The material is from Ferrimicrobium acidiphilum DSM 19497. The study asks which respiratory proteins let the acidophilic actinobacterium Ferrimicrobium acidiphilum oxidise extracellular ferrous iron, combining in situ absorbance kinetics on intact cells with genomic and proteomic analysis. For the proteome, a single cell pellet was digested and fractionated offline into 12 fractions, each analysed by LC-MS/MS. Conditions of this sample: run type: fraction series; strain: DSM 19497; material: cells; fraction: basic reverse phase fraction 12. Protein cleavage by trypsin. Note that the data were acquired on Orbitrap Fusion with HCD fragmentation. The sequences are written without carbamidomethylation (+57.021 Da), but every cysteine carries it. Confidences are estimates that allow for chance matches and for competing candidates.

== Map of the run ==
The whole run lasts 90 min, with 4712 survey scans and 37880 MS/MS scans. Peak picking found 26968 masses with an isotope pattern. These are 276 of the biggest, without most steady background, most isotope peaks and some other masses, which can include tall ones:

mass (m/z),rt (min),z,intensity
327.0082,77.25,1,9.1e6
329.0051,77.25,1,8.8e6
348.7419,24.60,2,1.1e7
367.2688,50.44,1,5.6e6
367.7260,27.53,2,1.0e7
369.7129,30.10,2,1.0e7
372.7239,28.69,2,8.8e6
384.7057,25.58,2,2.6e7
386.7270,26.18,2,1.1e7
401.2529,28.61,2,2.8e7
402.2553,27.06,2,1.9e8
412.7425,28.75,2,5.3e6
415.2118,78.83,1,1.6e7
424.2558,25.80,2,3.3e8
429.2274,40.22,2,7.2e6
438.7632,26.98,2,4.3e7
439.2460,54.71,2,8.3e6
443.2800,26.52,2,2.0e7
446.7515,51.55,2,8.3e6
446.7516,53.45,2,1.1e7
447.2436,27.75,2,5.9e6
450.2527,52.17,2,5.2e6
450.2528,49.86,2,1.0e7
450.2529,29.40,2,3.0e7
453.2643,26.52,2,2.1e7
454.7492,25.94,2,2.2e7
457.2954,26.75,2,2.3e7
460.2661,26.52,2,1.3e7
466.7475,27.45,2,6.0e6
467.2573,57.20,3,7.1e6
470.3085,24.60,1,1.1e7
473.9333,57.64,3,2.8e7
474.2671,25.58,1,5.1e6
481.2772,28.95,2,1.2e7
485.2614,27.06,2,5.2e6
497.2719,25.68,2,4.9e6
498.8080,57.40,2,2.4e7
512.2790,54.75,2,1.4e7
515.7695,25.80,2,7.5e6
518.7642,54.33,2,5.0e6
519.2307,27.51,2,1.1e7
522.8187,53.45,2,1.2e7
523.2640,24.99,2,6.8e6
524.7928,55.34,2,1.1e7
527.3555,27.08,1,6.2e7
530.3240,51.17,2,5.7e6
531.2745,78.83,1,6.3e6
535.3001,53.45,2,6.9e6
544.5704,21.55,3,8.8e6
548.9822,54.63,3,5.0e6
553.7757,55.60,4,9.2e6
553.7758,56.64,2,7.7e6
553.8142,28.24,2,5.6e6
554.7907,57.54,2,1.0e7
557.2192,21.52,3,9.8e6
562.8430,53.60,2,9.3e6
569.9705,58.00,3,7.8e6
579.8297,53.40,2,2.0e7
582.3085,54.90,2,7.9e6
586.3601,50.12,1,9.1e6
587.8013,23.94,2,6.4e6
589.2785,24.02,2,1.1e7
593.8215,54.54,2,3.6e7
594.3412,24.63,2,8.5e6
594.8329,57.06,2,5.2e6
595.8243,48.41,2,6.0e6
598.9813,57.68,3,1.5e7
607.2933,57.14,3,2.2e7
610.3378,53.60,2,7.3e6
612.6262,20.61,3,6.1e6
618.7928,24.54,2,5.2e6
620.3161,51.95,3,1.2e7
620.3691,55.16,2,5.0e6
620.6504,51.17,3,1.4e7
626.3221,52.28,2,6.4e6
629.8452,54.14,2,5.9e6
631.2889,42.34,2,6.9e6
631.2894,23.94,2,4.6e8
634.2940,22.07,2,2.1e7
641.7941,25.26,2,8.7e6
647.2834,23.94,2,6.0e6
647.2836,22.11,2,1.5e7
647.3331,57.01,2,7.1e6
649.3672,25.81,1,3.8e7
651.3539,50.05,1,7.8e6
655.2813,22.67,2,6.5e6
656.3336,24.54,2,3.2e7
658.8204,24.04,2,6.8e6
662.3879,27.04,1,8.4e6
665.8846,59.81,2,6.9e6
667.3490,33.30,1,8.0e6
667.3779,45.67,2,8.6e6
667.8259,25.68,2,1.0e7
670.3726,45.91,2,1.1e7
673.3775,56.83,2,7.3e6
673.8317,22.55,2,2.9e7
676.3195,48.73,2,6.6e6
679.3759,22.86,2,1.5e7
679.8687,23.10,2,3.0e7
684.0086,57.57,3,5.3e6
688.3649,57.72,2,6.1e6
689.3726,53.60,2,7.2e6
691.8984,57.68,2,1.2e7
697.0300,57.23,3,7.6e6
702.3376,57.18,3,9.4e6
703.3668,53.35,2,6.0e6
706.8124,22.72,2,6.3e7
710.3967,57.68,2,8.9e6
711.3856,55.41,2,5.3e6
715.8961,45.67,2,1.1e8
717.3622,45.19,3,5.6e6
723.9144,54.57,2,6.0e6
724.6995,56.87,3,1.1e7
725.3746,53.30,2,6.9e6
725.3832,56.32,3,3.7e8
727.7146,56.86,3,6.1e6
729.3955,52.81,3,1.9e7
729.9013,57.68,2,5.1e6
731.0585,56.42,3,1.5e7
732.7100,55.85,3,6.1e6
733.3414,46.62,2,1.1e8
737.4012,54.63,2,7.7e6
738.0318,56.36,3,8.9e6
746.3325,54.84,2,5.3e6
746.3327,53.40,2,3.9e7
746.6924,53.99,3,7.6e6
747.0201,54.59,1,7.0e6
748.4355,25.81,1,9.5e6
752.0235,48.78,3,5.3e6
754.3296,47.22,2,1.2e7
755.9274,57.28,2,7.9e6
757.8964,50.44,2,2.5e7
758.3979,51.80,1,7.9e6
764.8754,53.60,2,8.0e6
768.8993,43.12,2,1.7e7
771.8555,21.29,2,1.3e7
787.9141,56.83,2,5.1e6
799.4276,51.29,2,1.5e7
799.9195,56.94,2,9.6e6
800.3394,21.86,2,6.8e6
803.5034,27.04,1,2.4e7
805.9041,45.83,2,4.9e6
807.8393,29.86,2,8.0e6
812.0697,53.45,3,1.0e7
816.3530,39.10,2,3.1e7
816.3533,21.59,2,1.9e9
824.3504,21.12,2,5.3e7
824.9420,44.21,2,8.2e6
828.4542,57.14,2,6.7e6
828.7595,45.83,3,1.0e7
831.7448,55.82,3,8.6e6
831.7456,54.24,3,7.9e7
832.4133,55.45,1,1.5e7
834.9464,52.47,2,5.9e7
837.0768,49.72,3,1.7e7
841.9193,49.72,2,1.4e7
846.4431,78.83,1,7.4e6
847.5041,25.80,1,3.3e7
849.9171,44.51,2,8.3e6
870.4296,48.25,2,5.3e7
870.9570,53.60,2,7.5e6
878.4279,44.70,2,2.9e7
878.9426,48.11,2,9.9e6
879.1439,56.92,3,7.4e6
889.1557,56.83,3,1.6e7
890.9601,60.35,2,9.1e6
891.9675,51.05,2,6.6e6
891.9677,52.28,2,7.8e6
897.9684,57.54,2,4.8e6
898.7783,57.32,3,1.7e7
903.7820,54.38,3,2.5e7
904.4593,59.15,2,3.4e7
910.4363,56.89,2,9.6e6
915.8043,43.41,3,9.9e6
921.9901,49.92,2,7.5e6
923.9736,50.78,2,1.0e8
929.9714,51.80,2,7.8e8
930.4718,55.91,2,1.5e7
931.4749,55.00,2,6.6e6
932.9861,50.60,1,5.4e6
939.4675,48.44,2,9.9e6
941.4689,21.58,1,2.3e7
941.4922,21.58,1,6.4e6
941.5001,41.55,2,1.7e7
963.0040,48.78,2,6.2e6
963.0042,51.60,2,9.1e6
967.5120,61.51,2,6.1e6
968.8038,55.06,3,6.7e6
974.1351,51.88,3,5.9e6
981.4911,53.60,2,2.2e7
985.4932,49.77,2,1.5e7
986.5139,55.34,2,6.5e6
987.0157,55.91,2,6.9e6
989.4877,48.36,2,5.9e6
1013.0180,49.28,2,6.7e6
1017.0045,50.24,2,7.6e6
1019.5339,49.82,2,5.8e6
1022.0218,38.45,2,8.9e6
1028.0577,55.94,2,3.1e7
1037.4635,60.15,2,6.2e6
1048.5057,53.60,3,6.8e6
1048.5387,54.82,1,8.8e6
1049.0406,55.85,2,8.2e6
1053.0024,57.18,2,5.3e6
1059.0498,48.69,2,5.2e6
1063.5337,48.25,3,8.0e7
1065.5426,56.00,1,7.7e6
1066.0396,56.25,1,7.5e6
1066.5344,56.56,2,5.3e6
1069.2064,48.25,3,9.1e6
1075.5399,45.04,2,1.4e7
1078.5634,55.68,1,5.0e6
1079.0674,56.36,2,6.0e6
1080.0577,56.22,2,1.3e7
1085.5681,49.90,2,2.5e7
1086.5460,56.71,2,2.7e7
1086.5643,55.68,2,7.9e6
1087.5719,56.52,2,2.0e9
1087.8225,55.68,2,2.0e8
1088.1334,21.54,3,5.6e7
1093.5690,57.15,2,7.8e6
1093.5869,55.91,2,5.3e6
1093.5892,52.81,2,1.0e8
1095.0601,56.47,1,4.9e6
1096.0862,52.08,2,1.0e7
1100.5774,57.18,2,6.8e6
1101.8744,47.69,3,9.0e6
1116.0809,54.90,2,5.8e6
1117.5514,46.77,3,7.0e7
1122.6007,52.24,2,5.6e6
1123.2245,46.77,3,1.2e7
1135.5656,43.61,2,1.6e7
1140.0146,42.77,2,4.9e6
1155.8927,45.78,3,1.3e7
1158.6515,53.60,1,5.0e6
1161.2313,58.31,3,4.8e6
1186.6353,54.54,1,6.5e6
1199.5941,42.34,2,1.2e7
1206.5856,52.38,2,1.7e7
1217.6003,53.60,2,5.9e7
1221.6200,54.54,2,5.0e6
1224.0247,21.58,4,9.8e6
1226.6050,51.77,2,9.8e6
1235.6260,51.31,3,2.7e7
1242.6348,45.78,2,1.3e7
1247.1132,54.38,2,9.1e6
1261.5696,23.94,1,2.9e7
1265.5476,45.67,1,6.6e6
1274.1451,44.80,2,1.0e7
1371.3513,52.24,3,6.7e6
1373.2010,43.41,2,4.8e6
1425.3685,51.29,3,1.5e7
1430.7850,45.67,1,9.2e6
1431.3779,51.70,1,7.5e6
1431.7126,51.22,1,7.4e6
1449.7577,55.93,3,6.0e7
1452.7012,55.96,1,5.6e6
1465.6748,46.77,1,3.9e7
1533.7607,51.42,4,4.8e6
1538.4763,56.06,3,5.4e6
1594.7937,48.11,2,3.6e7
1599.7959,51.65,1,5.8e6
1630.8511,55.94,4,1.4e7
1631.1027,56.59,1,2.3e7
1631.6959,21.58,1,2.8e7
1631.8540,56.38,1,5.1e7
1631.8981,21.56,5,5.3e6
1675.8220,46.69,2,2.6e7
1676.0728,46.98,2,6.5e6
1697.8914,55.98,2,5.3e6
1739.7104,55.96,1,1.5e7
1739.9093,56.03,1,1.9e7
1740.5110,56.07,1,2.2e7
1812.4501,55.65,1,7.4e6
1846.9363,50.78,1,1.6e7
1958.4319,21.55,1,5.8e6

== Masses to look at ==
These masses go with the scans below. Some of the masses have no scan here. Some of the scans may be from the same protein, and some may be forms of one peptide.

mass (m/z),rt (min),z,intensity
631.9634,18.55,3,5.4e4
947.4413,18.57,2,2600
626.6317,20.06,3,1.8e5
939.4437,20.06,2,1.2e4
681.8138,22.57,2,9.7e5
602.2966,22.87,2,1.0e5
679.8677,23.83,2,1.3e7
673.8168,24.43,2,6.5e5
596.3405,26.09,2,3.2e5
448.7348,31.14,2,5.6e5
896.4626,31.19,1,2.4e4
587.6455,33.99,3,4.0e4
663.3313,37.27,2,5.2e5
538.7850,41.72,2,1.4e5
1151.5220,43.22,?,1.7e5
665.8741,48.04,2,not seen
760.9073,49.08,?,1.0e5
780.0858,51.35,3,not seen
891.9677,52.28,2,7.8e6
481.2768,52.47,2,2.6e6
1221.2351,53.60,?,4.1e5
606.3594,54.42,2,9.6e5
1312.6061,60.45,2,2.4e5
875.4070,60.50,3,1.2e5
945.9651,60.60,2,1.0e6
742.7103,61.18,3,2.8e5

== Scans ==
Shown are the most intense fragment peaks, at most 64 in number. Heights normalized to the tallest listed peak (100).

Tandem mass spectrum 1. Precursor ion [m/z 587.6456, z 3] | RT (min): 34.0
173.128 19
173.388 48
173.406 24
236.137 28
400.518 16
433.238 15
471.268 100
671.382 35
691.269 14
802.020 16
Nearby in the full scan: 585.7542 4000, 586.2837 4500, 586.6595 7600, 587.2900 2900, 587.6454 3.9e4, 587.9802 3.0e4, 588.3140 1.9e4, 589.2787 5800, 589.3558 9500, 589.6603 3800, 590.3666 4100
Likeliest peptide: SINAM[+15.9949]LTETISIPGAAR 60%
Protein: Lipoprotein LprG (FEAC_11590, A0A0D8FUR9), if the peptide is right
Peak assignments: 471.268 [y5] | 236.137 [y5++] | 671.382 [y7] | 173.128 [a2]

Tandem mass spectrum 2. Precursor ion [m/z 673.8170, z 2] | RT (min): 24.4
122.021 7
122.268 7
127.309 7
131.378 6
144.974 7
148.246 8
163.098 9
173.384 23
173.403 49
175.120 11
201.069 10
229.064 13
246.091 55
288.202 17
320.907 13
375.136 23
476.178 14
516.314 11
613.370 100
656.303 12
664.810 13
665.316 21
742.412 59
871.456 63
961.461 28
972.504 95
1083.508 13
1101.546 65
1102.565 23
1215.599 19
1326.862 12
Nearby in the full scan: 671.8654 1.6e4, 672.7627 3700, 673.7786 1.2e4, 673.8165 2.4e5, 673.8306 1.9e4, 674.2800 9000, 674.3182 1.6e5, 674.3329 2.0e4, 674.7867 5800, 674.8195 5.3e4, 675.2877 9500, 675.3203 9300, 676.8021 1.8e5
Likeliest peptide: MNETEQ[+0.9840]PVEIR 99%
Protein: Uncharacterized protein (FEAC_18700, A0A0D8FTE0)
Peak assignments: 175.120 [y1] | 288.202 [y2] | 516.314 [y4] | 613.370 [y5] | 742.412 [y6] | 871.456 [y7] | 972.504 [y8] | 1101.546 [y9] | 1215.599 [y10] | 246.091 [b2] | 375.136 [b3] | 476.178 [b4] | 229.064 [b2-NH3] | 664.810 [precursor-H2O++] | 665.316 [precursor-NH3++]

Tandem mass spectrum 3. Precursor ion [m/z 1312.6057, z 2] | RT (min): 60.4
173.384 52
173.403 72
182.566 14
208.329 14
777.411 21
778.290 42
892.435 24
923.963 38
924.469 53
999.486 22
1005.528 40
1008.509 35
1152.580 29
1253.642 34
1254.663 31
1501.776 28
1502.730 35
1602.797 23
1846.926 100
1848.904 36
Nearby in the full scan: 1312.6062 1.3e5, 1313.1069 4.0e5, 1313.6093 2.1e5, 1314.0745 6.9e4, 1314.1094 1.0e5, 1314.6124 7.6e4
Likeliest peptide: DDYTDPAPFTTFTFLDATTELSR 90%
Protein: ATP synthase subunit beta (atpD1, A0A0D8FYN2)
Peak assignments: 777.411 [y7] | 892.435 [y8] | 1005.528 [y9] | 1152.580 [y10] | 1253.642 [y11] | 1501.776 [y13] | 1602.797 [y14] | 1846.926 [y16] | 923.963 [y16++] | 778.290 [b7] | 999.486 [y18-NH3++] | 924.469 [y16++ 13C]

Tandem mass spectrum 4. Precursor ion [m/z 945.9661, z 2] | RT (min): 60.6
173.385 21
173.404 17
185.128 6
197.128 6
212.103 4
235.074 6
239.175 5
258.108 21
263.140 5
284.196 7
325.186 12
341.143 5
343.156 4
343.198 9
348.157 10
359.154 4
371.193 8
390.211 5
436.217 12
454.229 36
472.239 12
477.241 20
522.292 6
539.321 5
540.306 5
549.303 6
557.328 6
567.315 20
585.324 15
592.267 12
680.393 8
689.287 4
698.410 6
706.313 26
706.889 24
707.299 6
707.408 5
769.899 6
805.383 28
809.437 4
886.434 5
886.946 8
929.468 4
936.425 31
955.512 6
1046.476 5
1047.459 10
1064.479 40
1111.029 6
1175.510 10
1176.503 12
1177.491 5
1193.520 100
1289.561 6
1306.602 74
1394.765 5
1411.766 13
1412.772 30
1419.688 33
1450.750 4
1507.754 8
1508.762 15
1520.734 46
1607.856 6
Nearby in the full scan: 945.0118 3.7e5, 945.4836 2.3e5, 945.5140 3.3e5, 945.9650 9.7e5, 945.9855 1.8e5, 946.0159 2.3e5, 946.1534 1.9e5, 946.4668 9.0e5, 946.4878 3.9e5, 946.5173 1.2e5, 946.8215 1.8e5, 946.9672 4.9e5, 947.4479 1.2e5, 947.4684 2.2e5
Likeliest peptide: EGAITLIEQMVNDSQSR 99%
Protein: Cell wall synthesis protein Wag31 (FEAC_18950, A0A0D8FTG4)
Peak assignments: 390.211 [y3] | 477.241 [y4] | 592.267 [y5] | 706.313 [y6] | 805.383 [y7] | 936.425 [y8] | 1064.479 [y9] | 1193.520 [y10] | 1306.602 [y11] | 1419.688 [y12] | 1520.734 [y13] | 258.108 [b3] | 371.193 [b4] | 472.239 [b5] | 585.324 [b6] | 698.410 [b7] | 955.512 [b9] | 689.287 [y6-NH3] | 1046.476 [y9-H2O] | 1047.459 [y9-NH3] | 1175.510 [y10-H2O] | 1176.503 [y10-NH3] | 454.229 [b5-H2O] | 567.315 [b6-H2O] | 680.393 [b7-H2O] | 809.437 [b8-H2O] | 343.198 [a4] | 557.328 [a6] | 185.128 [int AI]

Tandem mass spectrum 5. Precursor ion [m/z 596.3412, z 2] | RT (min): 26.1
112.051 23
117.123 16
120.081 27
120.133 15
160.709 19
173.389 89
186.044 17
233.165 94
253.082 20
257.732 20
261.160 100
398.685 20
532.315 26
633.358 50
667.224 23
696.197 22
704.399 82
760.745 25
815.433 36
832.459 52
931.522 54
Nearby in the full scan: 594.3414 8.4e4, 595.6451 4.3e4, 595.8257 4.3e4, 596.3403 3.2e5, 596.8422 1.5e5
Likeliest peptide: FLVQATGVTQK 99%
Protein: Mycothiol acetyltransferase (mshD5, A0A0D8FW23)
Peak assignments: 532.315 [y5] | 633.358 [y6] | 704.399 [y7] | 832.459 [y8] | 931.522 [y9] | 261.160 [b2] | 815.433 [y8-NH3] | 233.165 [a2] | 120.081 [imm F]

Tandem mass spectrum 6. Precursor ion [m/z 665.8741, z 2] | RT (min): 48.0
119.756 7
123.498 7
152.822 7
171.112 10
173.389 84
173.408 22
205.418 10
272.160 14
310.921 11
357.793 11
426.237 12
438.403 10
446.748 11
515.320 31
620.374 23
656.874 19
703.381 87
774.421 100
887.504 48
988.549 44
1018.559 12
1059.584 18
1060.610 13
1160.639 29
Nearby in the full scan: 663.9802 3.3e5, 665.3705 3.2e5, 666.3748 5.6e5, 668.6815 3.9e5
Likeliest peptide: VATATLAGMPSLAK 99%
Protein: 3,4-dehydroadipyl-CoA semialdehyde dehydrogenase (boxD, A0A0D8FS84)
Peak assignments: 515.320 [y5] | 703.381 [y7] | 774.421 [y8] | 887.504 [y9] | 988.549 [y10] | 1059.584 [y11] | 1160.639 [y12] | 171.112 [b2] | 272.160 [b3] | 426.237 [b5-H2O] | 656.874 [precursor-H2O++]

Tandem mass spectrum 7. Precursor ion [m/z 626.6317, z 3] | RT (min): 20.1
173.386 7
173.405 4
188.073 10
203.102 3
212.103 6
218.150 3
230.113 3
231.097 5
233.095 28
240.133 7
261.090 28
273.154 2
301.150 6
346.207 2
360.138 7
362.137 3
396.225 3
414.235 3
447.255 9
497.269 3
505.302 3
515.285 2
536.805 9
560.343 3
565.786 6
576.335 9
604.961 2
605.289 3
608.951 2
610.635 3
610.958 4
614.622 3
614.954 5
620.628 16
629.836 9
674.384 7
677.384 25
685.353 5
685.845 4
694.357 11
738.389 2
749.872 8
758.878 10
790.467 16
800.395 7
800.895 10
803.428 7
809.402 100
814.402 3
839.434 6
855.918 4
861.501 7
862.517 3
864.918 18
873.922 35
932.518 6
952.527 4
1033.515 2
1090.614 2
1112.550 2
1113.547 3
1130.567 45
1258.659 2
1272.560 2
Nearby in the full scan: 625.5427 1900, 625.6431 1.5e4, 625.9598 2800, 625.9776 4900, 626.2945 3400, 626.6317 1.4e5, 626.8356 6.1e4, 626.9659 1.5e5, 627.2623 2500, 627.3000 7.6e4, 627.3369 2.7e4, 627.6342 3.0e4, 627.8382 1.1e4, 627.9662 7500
Likeliest peptide: METEEKPTEENLTQAK 99%
Protein: ATP synthase subunit beta (atpD1, A0A0D8FYN2)
Peak assignments: 218.150 [y2] | 346.207 [y3] | 447.255 [y4] | 560.343 [y5] | 674.384 [y6] | 803.428 [y7] | 1033.515 [y9] | 1130.567 [y10] | 565.786 [y10++] | 1258.659 [y11] | 629.836 [y11++] | 694.357 [y12++] | 758.878 [y13++] | 809.402 [y14++] | 873.922 [y15++] | 261.090 [b2] | 362.137 [b3] | 1112.550 [y10-H2O] | 1113.547 [y10-NH3] | 685.353 [y12-H2O++] | 685.845 [y12-NH3++] | 749.872 [y13-H2O++] | 800.395 [y14-H2O++] | 800.895 [y14-NH3++] | 864.918 [y15-H2O++] | 233.095 [a2] | 620.628 [precursor-H2O+++] | 203.102 [int ET-CO] | 212.103 [int TQ-H2O] | 230.113 [int TQ] | 231.097 [int ET] | 301.150 [int TQA] | 360.138 [int ETE] | 414.235 [int LTQA]

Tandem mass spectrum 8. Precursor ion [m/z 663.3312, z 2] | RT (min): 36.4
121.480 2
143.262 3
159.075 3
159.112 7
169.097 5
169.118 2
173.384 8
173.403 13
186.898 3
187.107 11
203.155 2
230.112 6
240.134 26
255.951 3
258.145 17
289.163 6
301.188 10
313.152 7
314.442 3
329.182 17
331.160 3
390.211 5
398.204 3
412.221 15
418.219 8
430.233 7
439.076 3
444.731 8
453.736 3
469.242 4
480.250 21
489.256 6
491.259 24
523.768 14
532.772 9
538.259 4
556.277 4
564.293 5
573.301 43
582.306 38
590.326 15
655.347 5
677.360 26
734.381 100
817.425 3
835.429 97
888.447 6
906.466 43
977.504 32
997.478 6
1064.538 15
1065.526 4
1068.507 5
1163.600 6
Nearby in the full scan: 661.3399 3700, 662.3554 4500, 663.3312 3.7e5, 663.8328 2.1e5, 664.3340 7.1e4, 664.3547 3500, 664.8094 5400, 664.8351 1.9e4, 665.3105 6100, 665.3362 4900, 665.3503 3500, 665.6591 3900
Likeliest peptide: unassigned

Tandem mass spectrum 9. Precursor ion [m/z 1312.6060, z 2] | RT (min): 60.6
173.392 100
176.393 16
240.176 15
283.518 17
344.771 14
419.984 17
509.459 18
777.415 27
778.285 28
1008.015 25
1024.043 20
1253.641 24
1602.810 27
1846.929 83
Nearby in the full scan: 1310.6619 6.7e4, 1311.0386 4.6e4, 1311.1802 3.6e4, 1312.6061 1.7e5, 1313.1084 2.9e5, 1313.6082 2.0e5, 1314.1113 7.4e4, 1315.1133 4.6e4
Same precursor as scan 3 and at about the same time. The peaks in common include that scan's b7, y7, y11, y14 and y16.
Likeliest peptide: DDYTDPAPFTTFTFLDATTELSR 60%
Protein: ATP synthase subunit beta (atpD1, A0A0D8FYN2), if the peptide is right
Peak assignments: 777.415 [y7] | 1253.641 [y11] | 1602.810 [y14] | 1846.929 [y16] | 1008.015 [y18++] | 778.285 [b7]

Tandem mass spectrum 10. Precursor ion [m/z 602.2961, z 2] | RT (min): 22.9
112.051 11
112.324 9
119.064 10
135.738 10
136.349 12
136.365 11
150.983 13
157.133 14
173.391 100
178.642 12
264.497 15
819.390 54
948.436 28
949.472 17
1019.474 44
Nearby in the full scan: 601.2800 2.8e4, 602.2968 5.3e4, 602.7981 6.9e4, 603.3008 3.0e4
Likeliest peptide: LAAESELEEGR 90%
Protein: Cell wall synthesis protein Wag31 (FEAC_18950, A0A0D8FTG4)
Peak assignments: 819.390 [y7] | 948.436 [y8] | 1019.474 [y9] | 157.133 [a2]

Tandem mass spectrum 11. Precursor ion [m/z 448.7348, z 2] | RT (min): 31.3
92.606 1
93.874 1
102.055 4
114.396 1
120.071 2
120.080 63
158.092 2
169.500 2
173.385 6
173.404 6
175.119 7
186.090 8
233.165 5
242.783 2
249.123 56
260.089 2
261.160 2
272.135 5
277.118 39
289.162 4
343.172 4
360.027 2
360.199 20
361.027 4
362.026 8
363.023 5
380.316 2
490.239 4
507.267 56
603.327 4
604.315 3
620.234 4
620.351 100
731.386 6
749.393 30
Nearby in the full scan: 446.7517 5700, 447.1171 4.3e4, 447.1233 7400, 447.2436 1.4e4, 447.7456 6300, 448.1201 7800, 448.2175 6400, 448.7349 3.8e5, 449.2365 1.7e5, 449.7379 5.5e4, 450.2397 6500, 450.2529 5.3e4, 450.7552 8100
Likeliest peptide: FELFANR 99%
Protein: Peptidyl-prolyl cis-trans isomerase (ppiB, A0A0D8FWD5)
Peak assignments: 175.119 [y1] | 289.162 [y2] | 360.199 [y3] | 507.267 [y4] | 620.351 [y5] | 749.393 [y6] | 277.118 [b2] | 158.092 [y1-NH3] | 272.135 [y2-NH3] | 343.172 [y3-NH3] | 490.239 [y4-NH3] | 603.327 [y5-NH3] | 731.386 [y6-H2O] | 249.123 [a2] | 233.165 [int LF-CO] | 261.160 [int LF] | 102.055 [imm E] | 120.080 [imm F]

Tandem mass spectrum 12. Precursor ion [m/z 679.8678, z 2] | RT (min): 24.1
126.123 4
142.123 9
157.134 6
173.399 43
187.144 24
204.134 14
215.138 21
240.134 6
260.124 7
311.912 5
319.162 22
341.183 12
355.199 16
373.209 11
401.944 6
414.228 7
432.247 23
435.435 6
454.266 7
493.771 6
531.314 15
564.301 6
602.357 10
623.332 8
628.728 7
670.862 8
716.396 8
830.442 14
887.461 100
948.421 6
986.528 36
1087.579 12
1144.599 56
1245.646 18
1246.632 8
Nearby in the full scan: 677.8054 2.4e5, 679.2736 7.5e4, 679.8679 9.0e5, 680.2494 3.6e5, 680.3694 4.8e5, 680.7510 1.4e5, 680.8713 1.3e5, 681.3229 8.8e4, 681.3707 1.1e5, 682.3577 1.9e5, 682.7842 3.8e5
Likeliest peptide: no reliable match

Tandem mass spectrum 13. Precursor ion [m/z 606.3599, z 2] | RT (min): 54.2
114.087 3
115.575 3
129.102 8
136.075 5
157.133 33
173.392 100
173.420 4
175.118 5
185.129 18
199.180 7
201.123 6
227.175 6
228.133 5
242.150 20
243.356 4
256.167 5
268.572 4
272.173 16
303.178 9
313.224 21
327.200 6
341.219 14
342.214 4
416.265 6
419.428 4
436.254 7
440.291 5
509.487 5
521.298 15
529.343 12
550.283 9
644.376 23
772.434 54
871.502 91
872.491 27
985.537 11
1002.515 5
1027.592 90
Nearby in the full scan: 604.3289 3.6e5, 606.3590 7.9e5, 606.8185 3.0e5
Likeliest peptide: AIGVVQDLIQR 99%
Protein: NADP oxidoreductase coenzyme F420-dependent (FEAC_02600, A0A0D8FX97)
Peak assignments: 175.118 [y1] | 303.178 [y2] | 416.265 [y3] | 529.343 [y4] | 644.376 [y5] | 772.434 [y6] | 871.502 [y7] | 436.254 [y7++] | 1027.592 [y9] | 185.129 [b2] | 242.150 [b3] | 341.219 [b4] | 440.291 [b5] | 157.133 [a2] | 313.224 [a4] | 199.180 [int LI-CO] | 227.175 [int LI] | 228.133 [int VQ] | 256.167 [int GVV]

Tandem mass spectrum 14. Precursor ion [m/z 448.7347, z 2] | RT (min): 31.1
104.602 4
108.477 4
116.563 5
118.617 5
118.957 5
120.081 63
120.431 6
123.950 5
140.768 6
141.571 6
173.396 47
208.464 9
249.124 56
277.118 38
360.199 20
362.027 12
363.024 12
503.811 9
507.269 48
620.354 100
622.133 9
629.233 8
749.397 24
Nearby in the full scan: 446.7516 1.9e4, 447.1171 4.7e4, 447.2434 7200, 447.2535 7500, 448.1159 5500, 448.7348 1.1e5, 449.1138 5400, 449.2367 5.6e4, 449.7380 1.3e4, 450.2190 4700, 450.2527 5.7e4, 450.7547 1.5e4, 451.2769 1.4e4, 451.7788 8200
The same precursor as scan 11 and at about the same time. Recurring here: scan 11's b2, y3, y4, y5 and y6.
Likeliest peptide: FELFANR 99%
Protein: Peptidyl-prolyl cis-trans isomerase (ppiB, A0A0D8FWD5)
Peak assignments: 360.199 [y3] | 507.269 [y4] | 620.354 [y5] | 749.397 [y6] | 277.118 [b2] | 249.124 [a2] | 120.081 [imm F]

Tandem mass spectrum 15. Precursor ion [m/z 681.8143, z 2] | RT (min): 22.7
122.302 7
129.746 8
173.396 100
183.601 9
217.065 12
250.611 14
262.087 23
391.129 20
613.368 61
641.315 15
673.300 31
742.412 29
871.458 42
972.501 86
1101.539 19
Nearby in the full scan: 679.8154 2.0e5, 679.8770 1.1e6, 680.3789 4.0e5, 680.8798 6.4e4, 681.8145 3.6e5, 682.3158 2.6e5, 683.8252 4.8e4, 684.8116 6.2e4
Compared with scan 2, this peptide measures about 15.99 Da heavier. Shared peaks include that scan's y5, y6, y7, y8 and y9. Moved by the same mass: scan 2's b2 to 262.087, b3 to 391.129.
Likeliest peptide: M[+15.9949]NETEQ[+0.9840]PVEIR 99%
Protein: Uncharacterized protein (FEAC_18700, A0A0D8FTE0)
Peak assignments: 613.368 [y5] | 742.412 [y6] | 871.458 [y7] | 972.501 [y8] | 1101.539 [y9] | 262.087 [b2] | 391.129 [b3] | 673.300 [precursor-NH3++]

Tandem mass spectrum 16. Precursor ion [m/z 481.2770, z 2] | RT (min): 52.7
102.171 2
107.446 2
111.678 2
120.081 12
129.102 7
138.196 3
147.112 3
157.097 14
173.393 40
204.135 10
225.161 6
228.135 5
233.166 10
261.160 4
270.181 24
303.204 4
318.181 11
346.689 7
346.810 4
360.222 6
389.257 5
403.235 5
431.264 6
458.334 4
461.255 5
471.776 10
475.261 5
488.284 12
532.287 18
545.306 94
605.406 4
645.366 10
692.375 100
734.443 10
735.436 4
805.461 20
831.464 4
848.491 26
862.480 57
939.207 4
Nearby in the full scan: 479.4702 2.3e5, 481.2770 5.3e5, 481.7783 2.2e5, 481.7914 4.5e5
Likeliest peptide: VGLFGGAGVGK 99%
Protein: ATP synthase subunit beta (atpD1, A0A0D8FYN2)
Peak assignments: 147.112 [y1] | 204.135 [y2] | 303.204 [y3] | 360.222 [y4] | 431.264 [y5] | 488.284 [y6] | 545.306 [y7] | 692.375 [y8] | 346.689 [y8++] | 805.461 [y9] | 403.235 [y9++] | 862.480 [y10] | 157.097 [b2] | 270.181 [b3] | 129.102 [a2] | 228.135 [int AGV] | 233.166 [int LF-CO] | 261.160 [int LF] | 318.181 [int GLF] | 120.081 [imm F]

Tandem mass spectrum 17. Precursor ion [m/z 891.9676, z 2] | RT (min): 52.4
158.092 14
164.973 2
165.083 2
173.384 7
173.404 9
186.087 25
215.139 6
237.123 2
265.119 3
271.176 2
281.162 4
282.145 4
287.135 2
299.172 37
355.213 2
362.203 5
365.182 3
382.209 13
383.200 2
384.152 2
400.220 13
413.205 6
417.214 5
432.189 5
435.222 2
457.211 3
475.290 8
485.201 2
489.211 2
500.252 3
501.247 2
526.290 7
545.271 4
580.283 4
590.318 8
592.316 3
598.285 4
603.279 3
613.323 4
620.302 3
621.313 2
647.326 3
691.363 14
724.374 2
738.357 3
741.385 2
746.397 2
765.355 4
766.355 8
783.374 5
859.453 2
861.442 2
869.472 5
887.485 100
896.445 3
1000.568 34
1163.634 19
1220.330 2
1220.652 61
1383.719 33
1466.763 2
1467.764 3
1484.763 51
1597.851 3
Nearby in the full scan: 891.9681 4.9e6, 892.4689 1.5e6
Likeliest peptide: unassigned

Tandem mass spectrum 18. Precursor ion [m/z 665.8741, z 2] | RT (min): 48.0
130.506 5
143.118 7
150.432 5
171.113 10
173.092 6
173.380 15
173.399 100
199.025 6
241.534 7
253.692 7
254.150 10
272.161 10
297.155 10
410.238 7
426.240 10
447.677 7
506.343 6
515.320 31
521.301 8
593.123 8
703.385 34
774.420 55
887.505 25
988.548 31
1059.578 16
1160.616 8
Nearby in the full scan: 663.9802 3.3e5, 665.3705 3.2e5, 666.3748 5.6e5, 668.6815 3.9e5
The same precursor as scan 6 and at about the same time. Shared peaks include that scan's b2, b3, y5, y7, y8, y9, y10 and y11.
Likeliest peptide: VATATLAGMPSLAK 99%
Protein: 3,4-dehydroadipyl-CoA semialdehyde dehydrogenase (boxD, A0A0D8FS84)
Peak assignments: 515.320 [y5] | 703.385 [y7] | 774.420 [y8] | 887.505 [y9] | 988.548 [y10] | 1059.578 [y11] | 171.113 [b2] | 272.161 [b3] | 254.150 [b3-H2O] | 426.240 [b5-H2O] | 143.118 [a2] | 173.092 [int AT]

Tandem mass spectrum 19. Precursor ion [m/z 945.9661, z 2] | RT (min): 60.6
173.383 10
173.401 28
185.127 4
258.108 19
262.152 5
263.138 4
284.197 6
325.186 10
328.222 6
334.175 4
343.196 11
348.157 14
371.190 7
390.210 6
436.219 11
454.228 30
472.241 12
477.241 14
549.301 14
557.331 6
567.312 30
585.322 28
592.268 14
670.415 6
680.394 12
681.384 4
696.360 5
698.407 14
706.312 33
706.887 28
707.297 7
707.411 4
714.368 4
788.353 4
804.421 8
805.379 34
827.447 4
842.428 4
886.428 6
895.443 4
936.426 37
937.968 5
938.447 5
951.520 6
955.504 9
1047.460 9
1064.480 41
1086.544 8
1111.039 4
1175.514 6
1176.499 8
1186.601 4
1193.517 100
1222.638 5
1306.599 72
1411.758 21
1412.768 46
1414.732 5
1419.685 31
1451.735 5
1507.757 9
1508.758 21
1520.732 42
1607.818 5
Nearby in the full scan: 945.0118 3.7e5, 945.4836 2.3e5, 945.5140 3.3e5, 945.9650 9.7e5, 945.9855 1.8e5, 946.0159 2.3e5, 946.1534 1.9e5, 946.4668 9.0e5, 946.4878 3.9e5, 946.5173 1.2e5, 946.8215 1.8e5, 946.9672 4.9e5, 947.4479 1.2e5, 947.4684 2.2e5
The same precursor as scan 4 and at about the same time. The peaks in common include scan 4's y6, y7, y8, y9, y10, y11, y12 and y13.
Likeliest peptide: EGAITLIEQMVNDSQSR 99%
Protein: Cell wall synthesis protein Wag31 (FEAC_18950, A0A0D8FTG4)
Peak assignments: 262.152 [y2] | 390.210 [y3] | 477.241 [y4] | 592.268 [y5] | 706.312 [y6] | 805.379 [y7] | 936.426 [y8] | 1064.480 [y9] | 1193.517 [y10] | 1306.599 [y11] | 1419.685 [y12] | 1520.732 [y13] | 258.108 [b3] | 371.190 [b4] | 472.241 [b5] | 585.322 [b6] | 698.407 [b7] | 827.447 [b8] | 955.504 [b9] | 1086.544 [b10] | 788.353 [y7-NH3] | 1047.460 [y9-NH3] | 1175.514 [y10-H2O] | 1176.499 [y10-NH3] | 454.228 [b5-H2O] | 567.312 [b6-H2O] | 680.394 [b7-H2O] | 343.196 [a4] | 557.331 [a6] | 670.415 [a7] | 185.127 [int AI] | 328.222 [int ITL]

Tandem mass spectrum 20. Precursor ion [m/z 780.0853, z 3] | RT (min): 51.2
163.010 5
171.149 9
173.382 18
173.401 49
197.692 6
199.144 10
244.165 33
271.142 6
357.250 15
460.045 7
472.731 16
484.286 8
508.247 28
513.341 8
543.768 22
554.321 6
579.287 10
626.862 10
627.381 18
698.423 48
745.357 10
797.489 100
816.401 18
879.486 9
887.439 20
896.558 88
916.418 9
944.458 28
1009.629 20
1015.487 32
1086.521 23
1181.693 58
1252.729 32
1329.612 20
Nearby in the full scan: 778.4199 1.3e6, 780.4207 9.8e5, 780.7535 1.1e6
Likeliest peptide: VVGSMAAEAAGAAAN[+0.9840]GLVVANGVIPK 95%
Protein: NMT1/THI5 like protein (FEAC_16880, A0A0D8FTJ8)
Peak assignments: 244.165 [y2] | 357.250 [y3] | 513.341 [y5] | 627.381 [y6] | 698.423 [y7] | 797.489 [y8] | 896.558 [y9] | 1009.629 [y10] | 1181.693 [y12] | 1252.729 [y13] | 626.862 [y13++] | 199.144 [b2] | 745.357 [b8] | 816.401 [b9] | 887.439 [b10] | 944.458 [b11] | 1015.487 [b12] | 1086.521 [b13] | 1329.612 [b16] | 171.149 [a2] | 271.142 [int NGV]

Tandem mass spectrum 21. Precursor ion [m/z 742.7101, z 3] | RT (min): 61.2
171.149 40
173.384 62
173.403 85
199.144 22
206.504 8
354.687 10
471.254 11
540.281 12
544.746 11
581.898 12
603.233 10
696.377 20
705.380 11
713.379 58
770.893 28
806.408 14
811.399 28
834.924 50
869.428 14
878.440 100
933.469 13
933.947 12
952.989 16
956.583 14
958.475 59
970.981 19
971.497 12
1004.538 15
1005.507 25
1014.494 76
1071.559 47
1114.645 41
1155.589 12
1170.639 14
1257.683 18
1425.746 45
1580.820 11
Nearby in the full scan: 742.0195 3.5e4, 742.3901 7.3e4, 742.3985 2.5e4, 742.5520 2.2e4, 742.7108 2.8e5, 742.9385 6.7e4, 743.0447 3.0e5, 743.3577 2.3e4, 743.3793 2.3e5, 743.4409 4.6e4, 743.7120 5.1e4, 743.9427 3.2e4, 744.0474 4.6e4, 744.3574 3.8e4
Likeliest peptide: VVSGQSGADPASVIFDAIEHAR 99%
Protein: Signal recognition particle receptor FtsY (ftsY, A0A0D8FW63)
Peak assignments: 696.377 [y6] | 811.399 [y7] | 958.475 [y8] | 1071.559 [y9] | 1170.639 [y10] | 1425.746 [y13] | 713.379 [y13++] | 770.893 [y14++] | 806.408 [y15++] | 834.924 [y16++] | 878.440 [y17++] | 970.981 [y19++] | 1014.494 [y20++] | 199.144 [b2] | 471.254 [b5] | 869.428 [y17-H2O++] | 933.469 [y18-H2O++] | 933.947 [y18-NH3++] | 540.281 [b6-H2O] | 171.149 [a2]

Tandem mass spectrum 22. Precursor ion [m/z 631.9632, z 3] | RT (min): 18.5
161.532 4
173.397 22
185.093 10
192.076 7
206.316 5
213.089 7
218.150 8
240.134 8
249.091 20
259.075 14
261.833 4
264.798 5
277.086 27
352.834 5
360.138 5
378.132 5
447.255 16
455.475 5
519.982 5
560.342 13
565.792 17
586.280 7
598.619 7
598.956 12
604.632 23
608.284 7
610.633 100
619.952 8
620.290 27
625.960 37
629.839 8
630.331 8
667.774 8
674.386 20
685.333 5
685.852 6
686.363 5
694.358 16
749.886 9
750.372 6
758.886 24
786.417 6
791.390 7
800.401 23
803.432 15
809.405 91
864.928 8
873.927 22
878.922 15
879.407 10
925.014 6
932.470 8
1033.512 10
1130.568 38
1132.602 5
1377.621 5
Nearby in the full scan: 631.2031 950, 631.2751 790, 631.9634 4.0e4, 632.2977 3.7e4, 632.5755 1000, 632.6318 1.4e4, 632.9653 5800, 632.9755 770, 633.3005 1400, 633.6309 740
Compared with scan 7, the neutral mass is about 15.99 Da heavier. The peaks in common include that scan's y9, y10, y10++, y11++, y12++, y13++, y14++ and y15++. Moved by the same mass: that scan's b2 to 277.086, b3 to 378.132.
Likeliest peptide: M[+15.9949]ETEEKPTEENLTQAK 99%
Protein: ATP synthase subunit beta (atpD1, A0A0D8FYN2)
Peak assignments: 218.150 [y2] | 447.255 [y4] | 560.342 [y5] | 674.386 [y6] | 803.432 [y7] | 932.470 [y8] | 1033.512 [y9] | 1130.568 [y10] | 565.792 [y10++] | 629.839 [y11++] | 694.358 [y12++] | 758.886 [y13++] | 809.405 [y14++] | 873.927 [y15++] | 277.086 [b2] | 378.132 [b3] | 667.774 [b11++] | 685.852 [y12-NH3++] | 749.886 [y13-H2O++] | 750.372 [y13-NH3++] | 800.401 [y14-H2O++] | 864.928 [y15-H2O++] | 213.089 [b2-CH4SO] | 259.075 [b2-H2O] | 249.091 [a2] | 610.633 [precursor-CH4SO+++] | 625.960 [precursor-H2O+++]

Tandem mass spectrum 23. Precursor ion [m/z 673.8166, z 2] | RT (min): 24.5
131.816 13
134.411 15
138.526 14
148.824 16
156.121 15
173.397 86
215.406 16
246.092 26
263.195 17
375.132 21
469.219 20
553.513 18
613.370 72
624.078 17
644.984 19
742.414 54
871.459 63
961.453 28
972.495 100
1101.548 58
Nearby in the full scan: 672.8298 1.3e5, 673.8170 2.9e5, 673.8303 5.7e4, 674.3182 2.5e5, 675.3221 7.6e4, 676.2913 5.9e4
Same precursor as scan 2 and at about the same time. The peaks in common include scan 2's b2, b3, y5, y6, y7 and y9.
Likeliest peptide: MNETEQ[+0.9840]PVEIR 99%
Protein: Uncharacterized protein (FEAC_18700, A0A0D8FTE0)
Peak assignments: 613.370 [y5] | 742.414 [y6] | 871.459 [y7] | 1101.548 [y9] | 246.092 [b2] | 375.132 [b3]

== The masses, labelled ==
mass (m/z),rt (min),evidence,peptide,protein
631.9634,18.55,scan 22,M[+15.9949]ETEEKPTEENLTQAK,atpD1
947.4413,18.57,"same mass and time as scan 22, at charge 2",M[+15.9949]ETEEKPTEENLTQAK,atpD1
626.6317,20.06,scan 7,METEEKPTEENLTQAK,atpD1
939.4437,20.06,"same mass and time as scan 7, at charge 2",METEEKPTEENLTQAK,atpD1
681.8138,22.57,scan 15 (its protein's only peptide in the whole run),M[+15.9949]NETEQ[+0.9840]PVEIR,Uncharacterized protein (A0A0D8FTE0) (rests on one peptide)
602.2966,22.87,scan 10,LAAESELEEGR,Cell wall synthesis protein Wag31 (A0A0D8FTG4)
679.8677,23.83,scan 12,not assigned,-
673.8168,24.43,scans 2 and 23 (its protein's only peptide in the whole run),MNETEQ[+0.9840]PVEIR,Uncharacterized protein (A0A0D8FTE0) (rests on one peptide)
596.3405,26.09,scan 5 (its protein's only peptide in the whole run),FLVQATGVTQK,mshD5 (rests on one peptide)
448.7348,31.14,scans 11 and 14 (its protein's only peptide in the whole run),FELFANR,ppiB (rests on one peptide)
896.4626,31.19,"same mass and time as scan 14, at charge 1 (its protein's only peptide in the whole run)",FELFANR,ppiB (rests on one peptide)
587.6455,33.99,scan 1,SINAM[+15.9949]LTETISIPGAAR (uncertain),"Lipoprotein LprG (A0A0D8FUR9), if the peptide is right"
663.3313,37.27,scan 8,not assigned,-
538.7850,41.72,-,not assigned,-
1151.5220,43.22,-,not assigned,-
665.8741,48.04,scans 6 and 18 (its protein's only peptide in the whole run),VATATLAGMPSLAK,boxD (rests on one peptide)
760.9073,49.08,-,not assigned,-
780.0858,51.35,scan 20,VVGSMAAEAAGAAAN[+0.9840]GLVVANGVIPK,NMT1/THI5 like protein (A0A0D8FTJ8)
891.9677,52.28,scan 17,not assigned,-
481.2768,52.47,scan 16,VGLFGGAGVGK,atpD1
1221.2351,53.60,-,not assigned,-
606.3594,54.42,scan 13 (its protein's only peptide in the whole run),AIGVVQDLIQR,NADP oxidoreductase coenzyme F420-dependent (A0A0D8FX97) (rests on one peptide)
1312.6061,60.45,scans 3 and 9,DDYTDPAPFTTFTFLDATTELSR,atpD1
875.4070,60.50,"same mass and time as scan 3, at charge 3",DDYTDPAPFTTFTFLDATTELSR,atpD1
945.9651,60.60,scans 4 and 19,EGAITLIEQMVNDSQSR,Cell wall synthesis protein Wag31 (A0A0D8FTG4)
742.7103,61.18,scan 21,VVSGQSGADPASVIFDAIEHAR,ftsY

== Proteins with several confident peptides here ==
- Scans 3, 7, 16 and 22: 3 peptides of ATP synthase subunit beta (atpD1, A0A0D8FYN2). These scans cover residues 1-16, 165-175 and 322-344 of its 482 residues. Scan 9 may belong here too.
- Scans 4, 10 and 19: 2 peptides of Cell wall synthesis protein Wag31 (FEAC_18950, A0A0D8FTG4). These scans cover residues 124-134 and 556-572 of its 735 residues.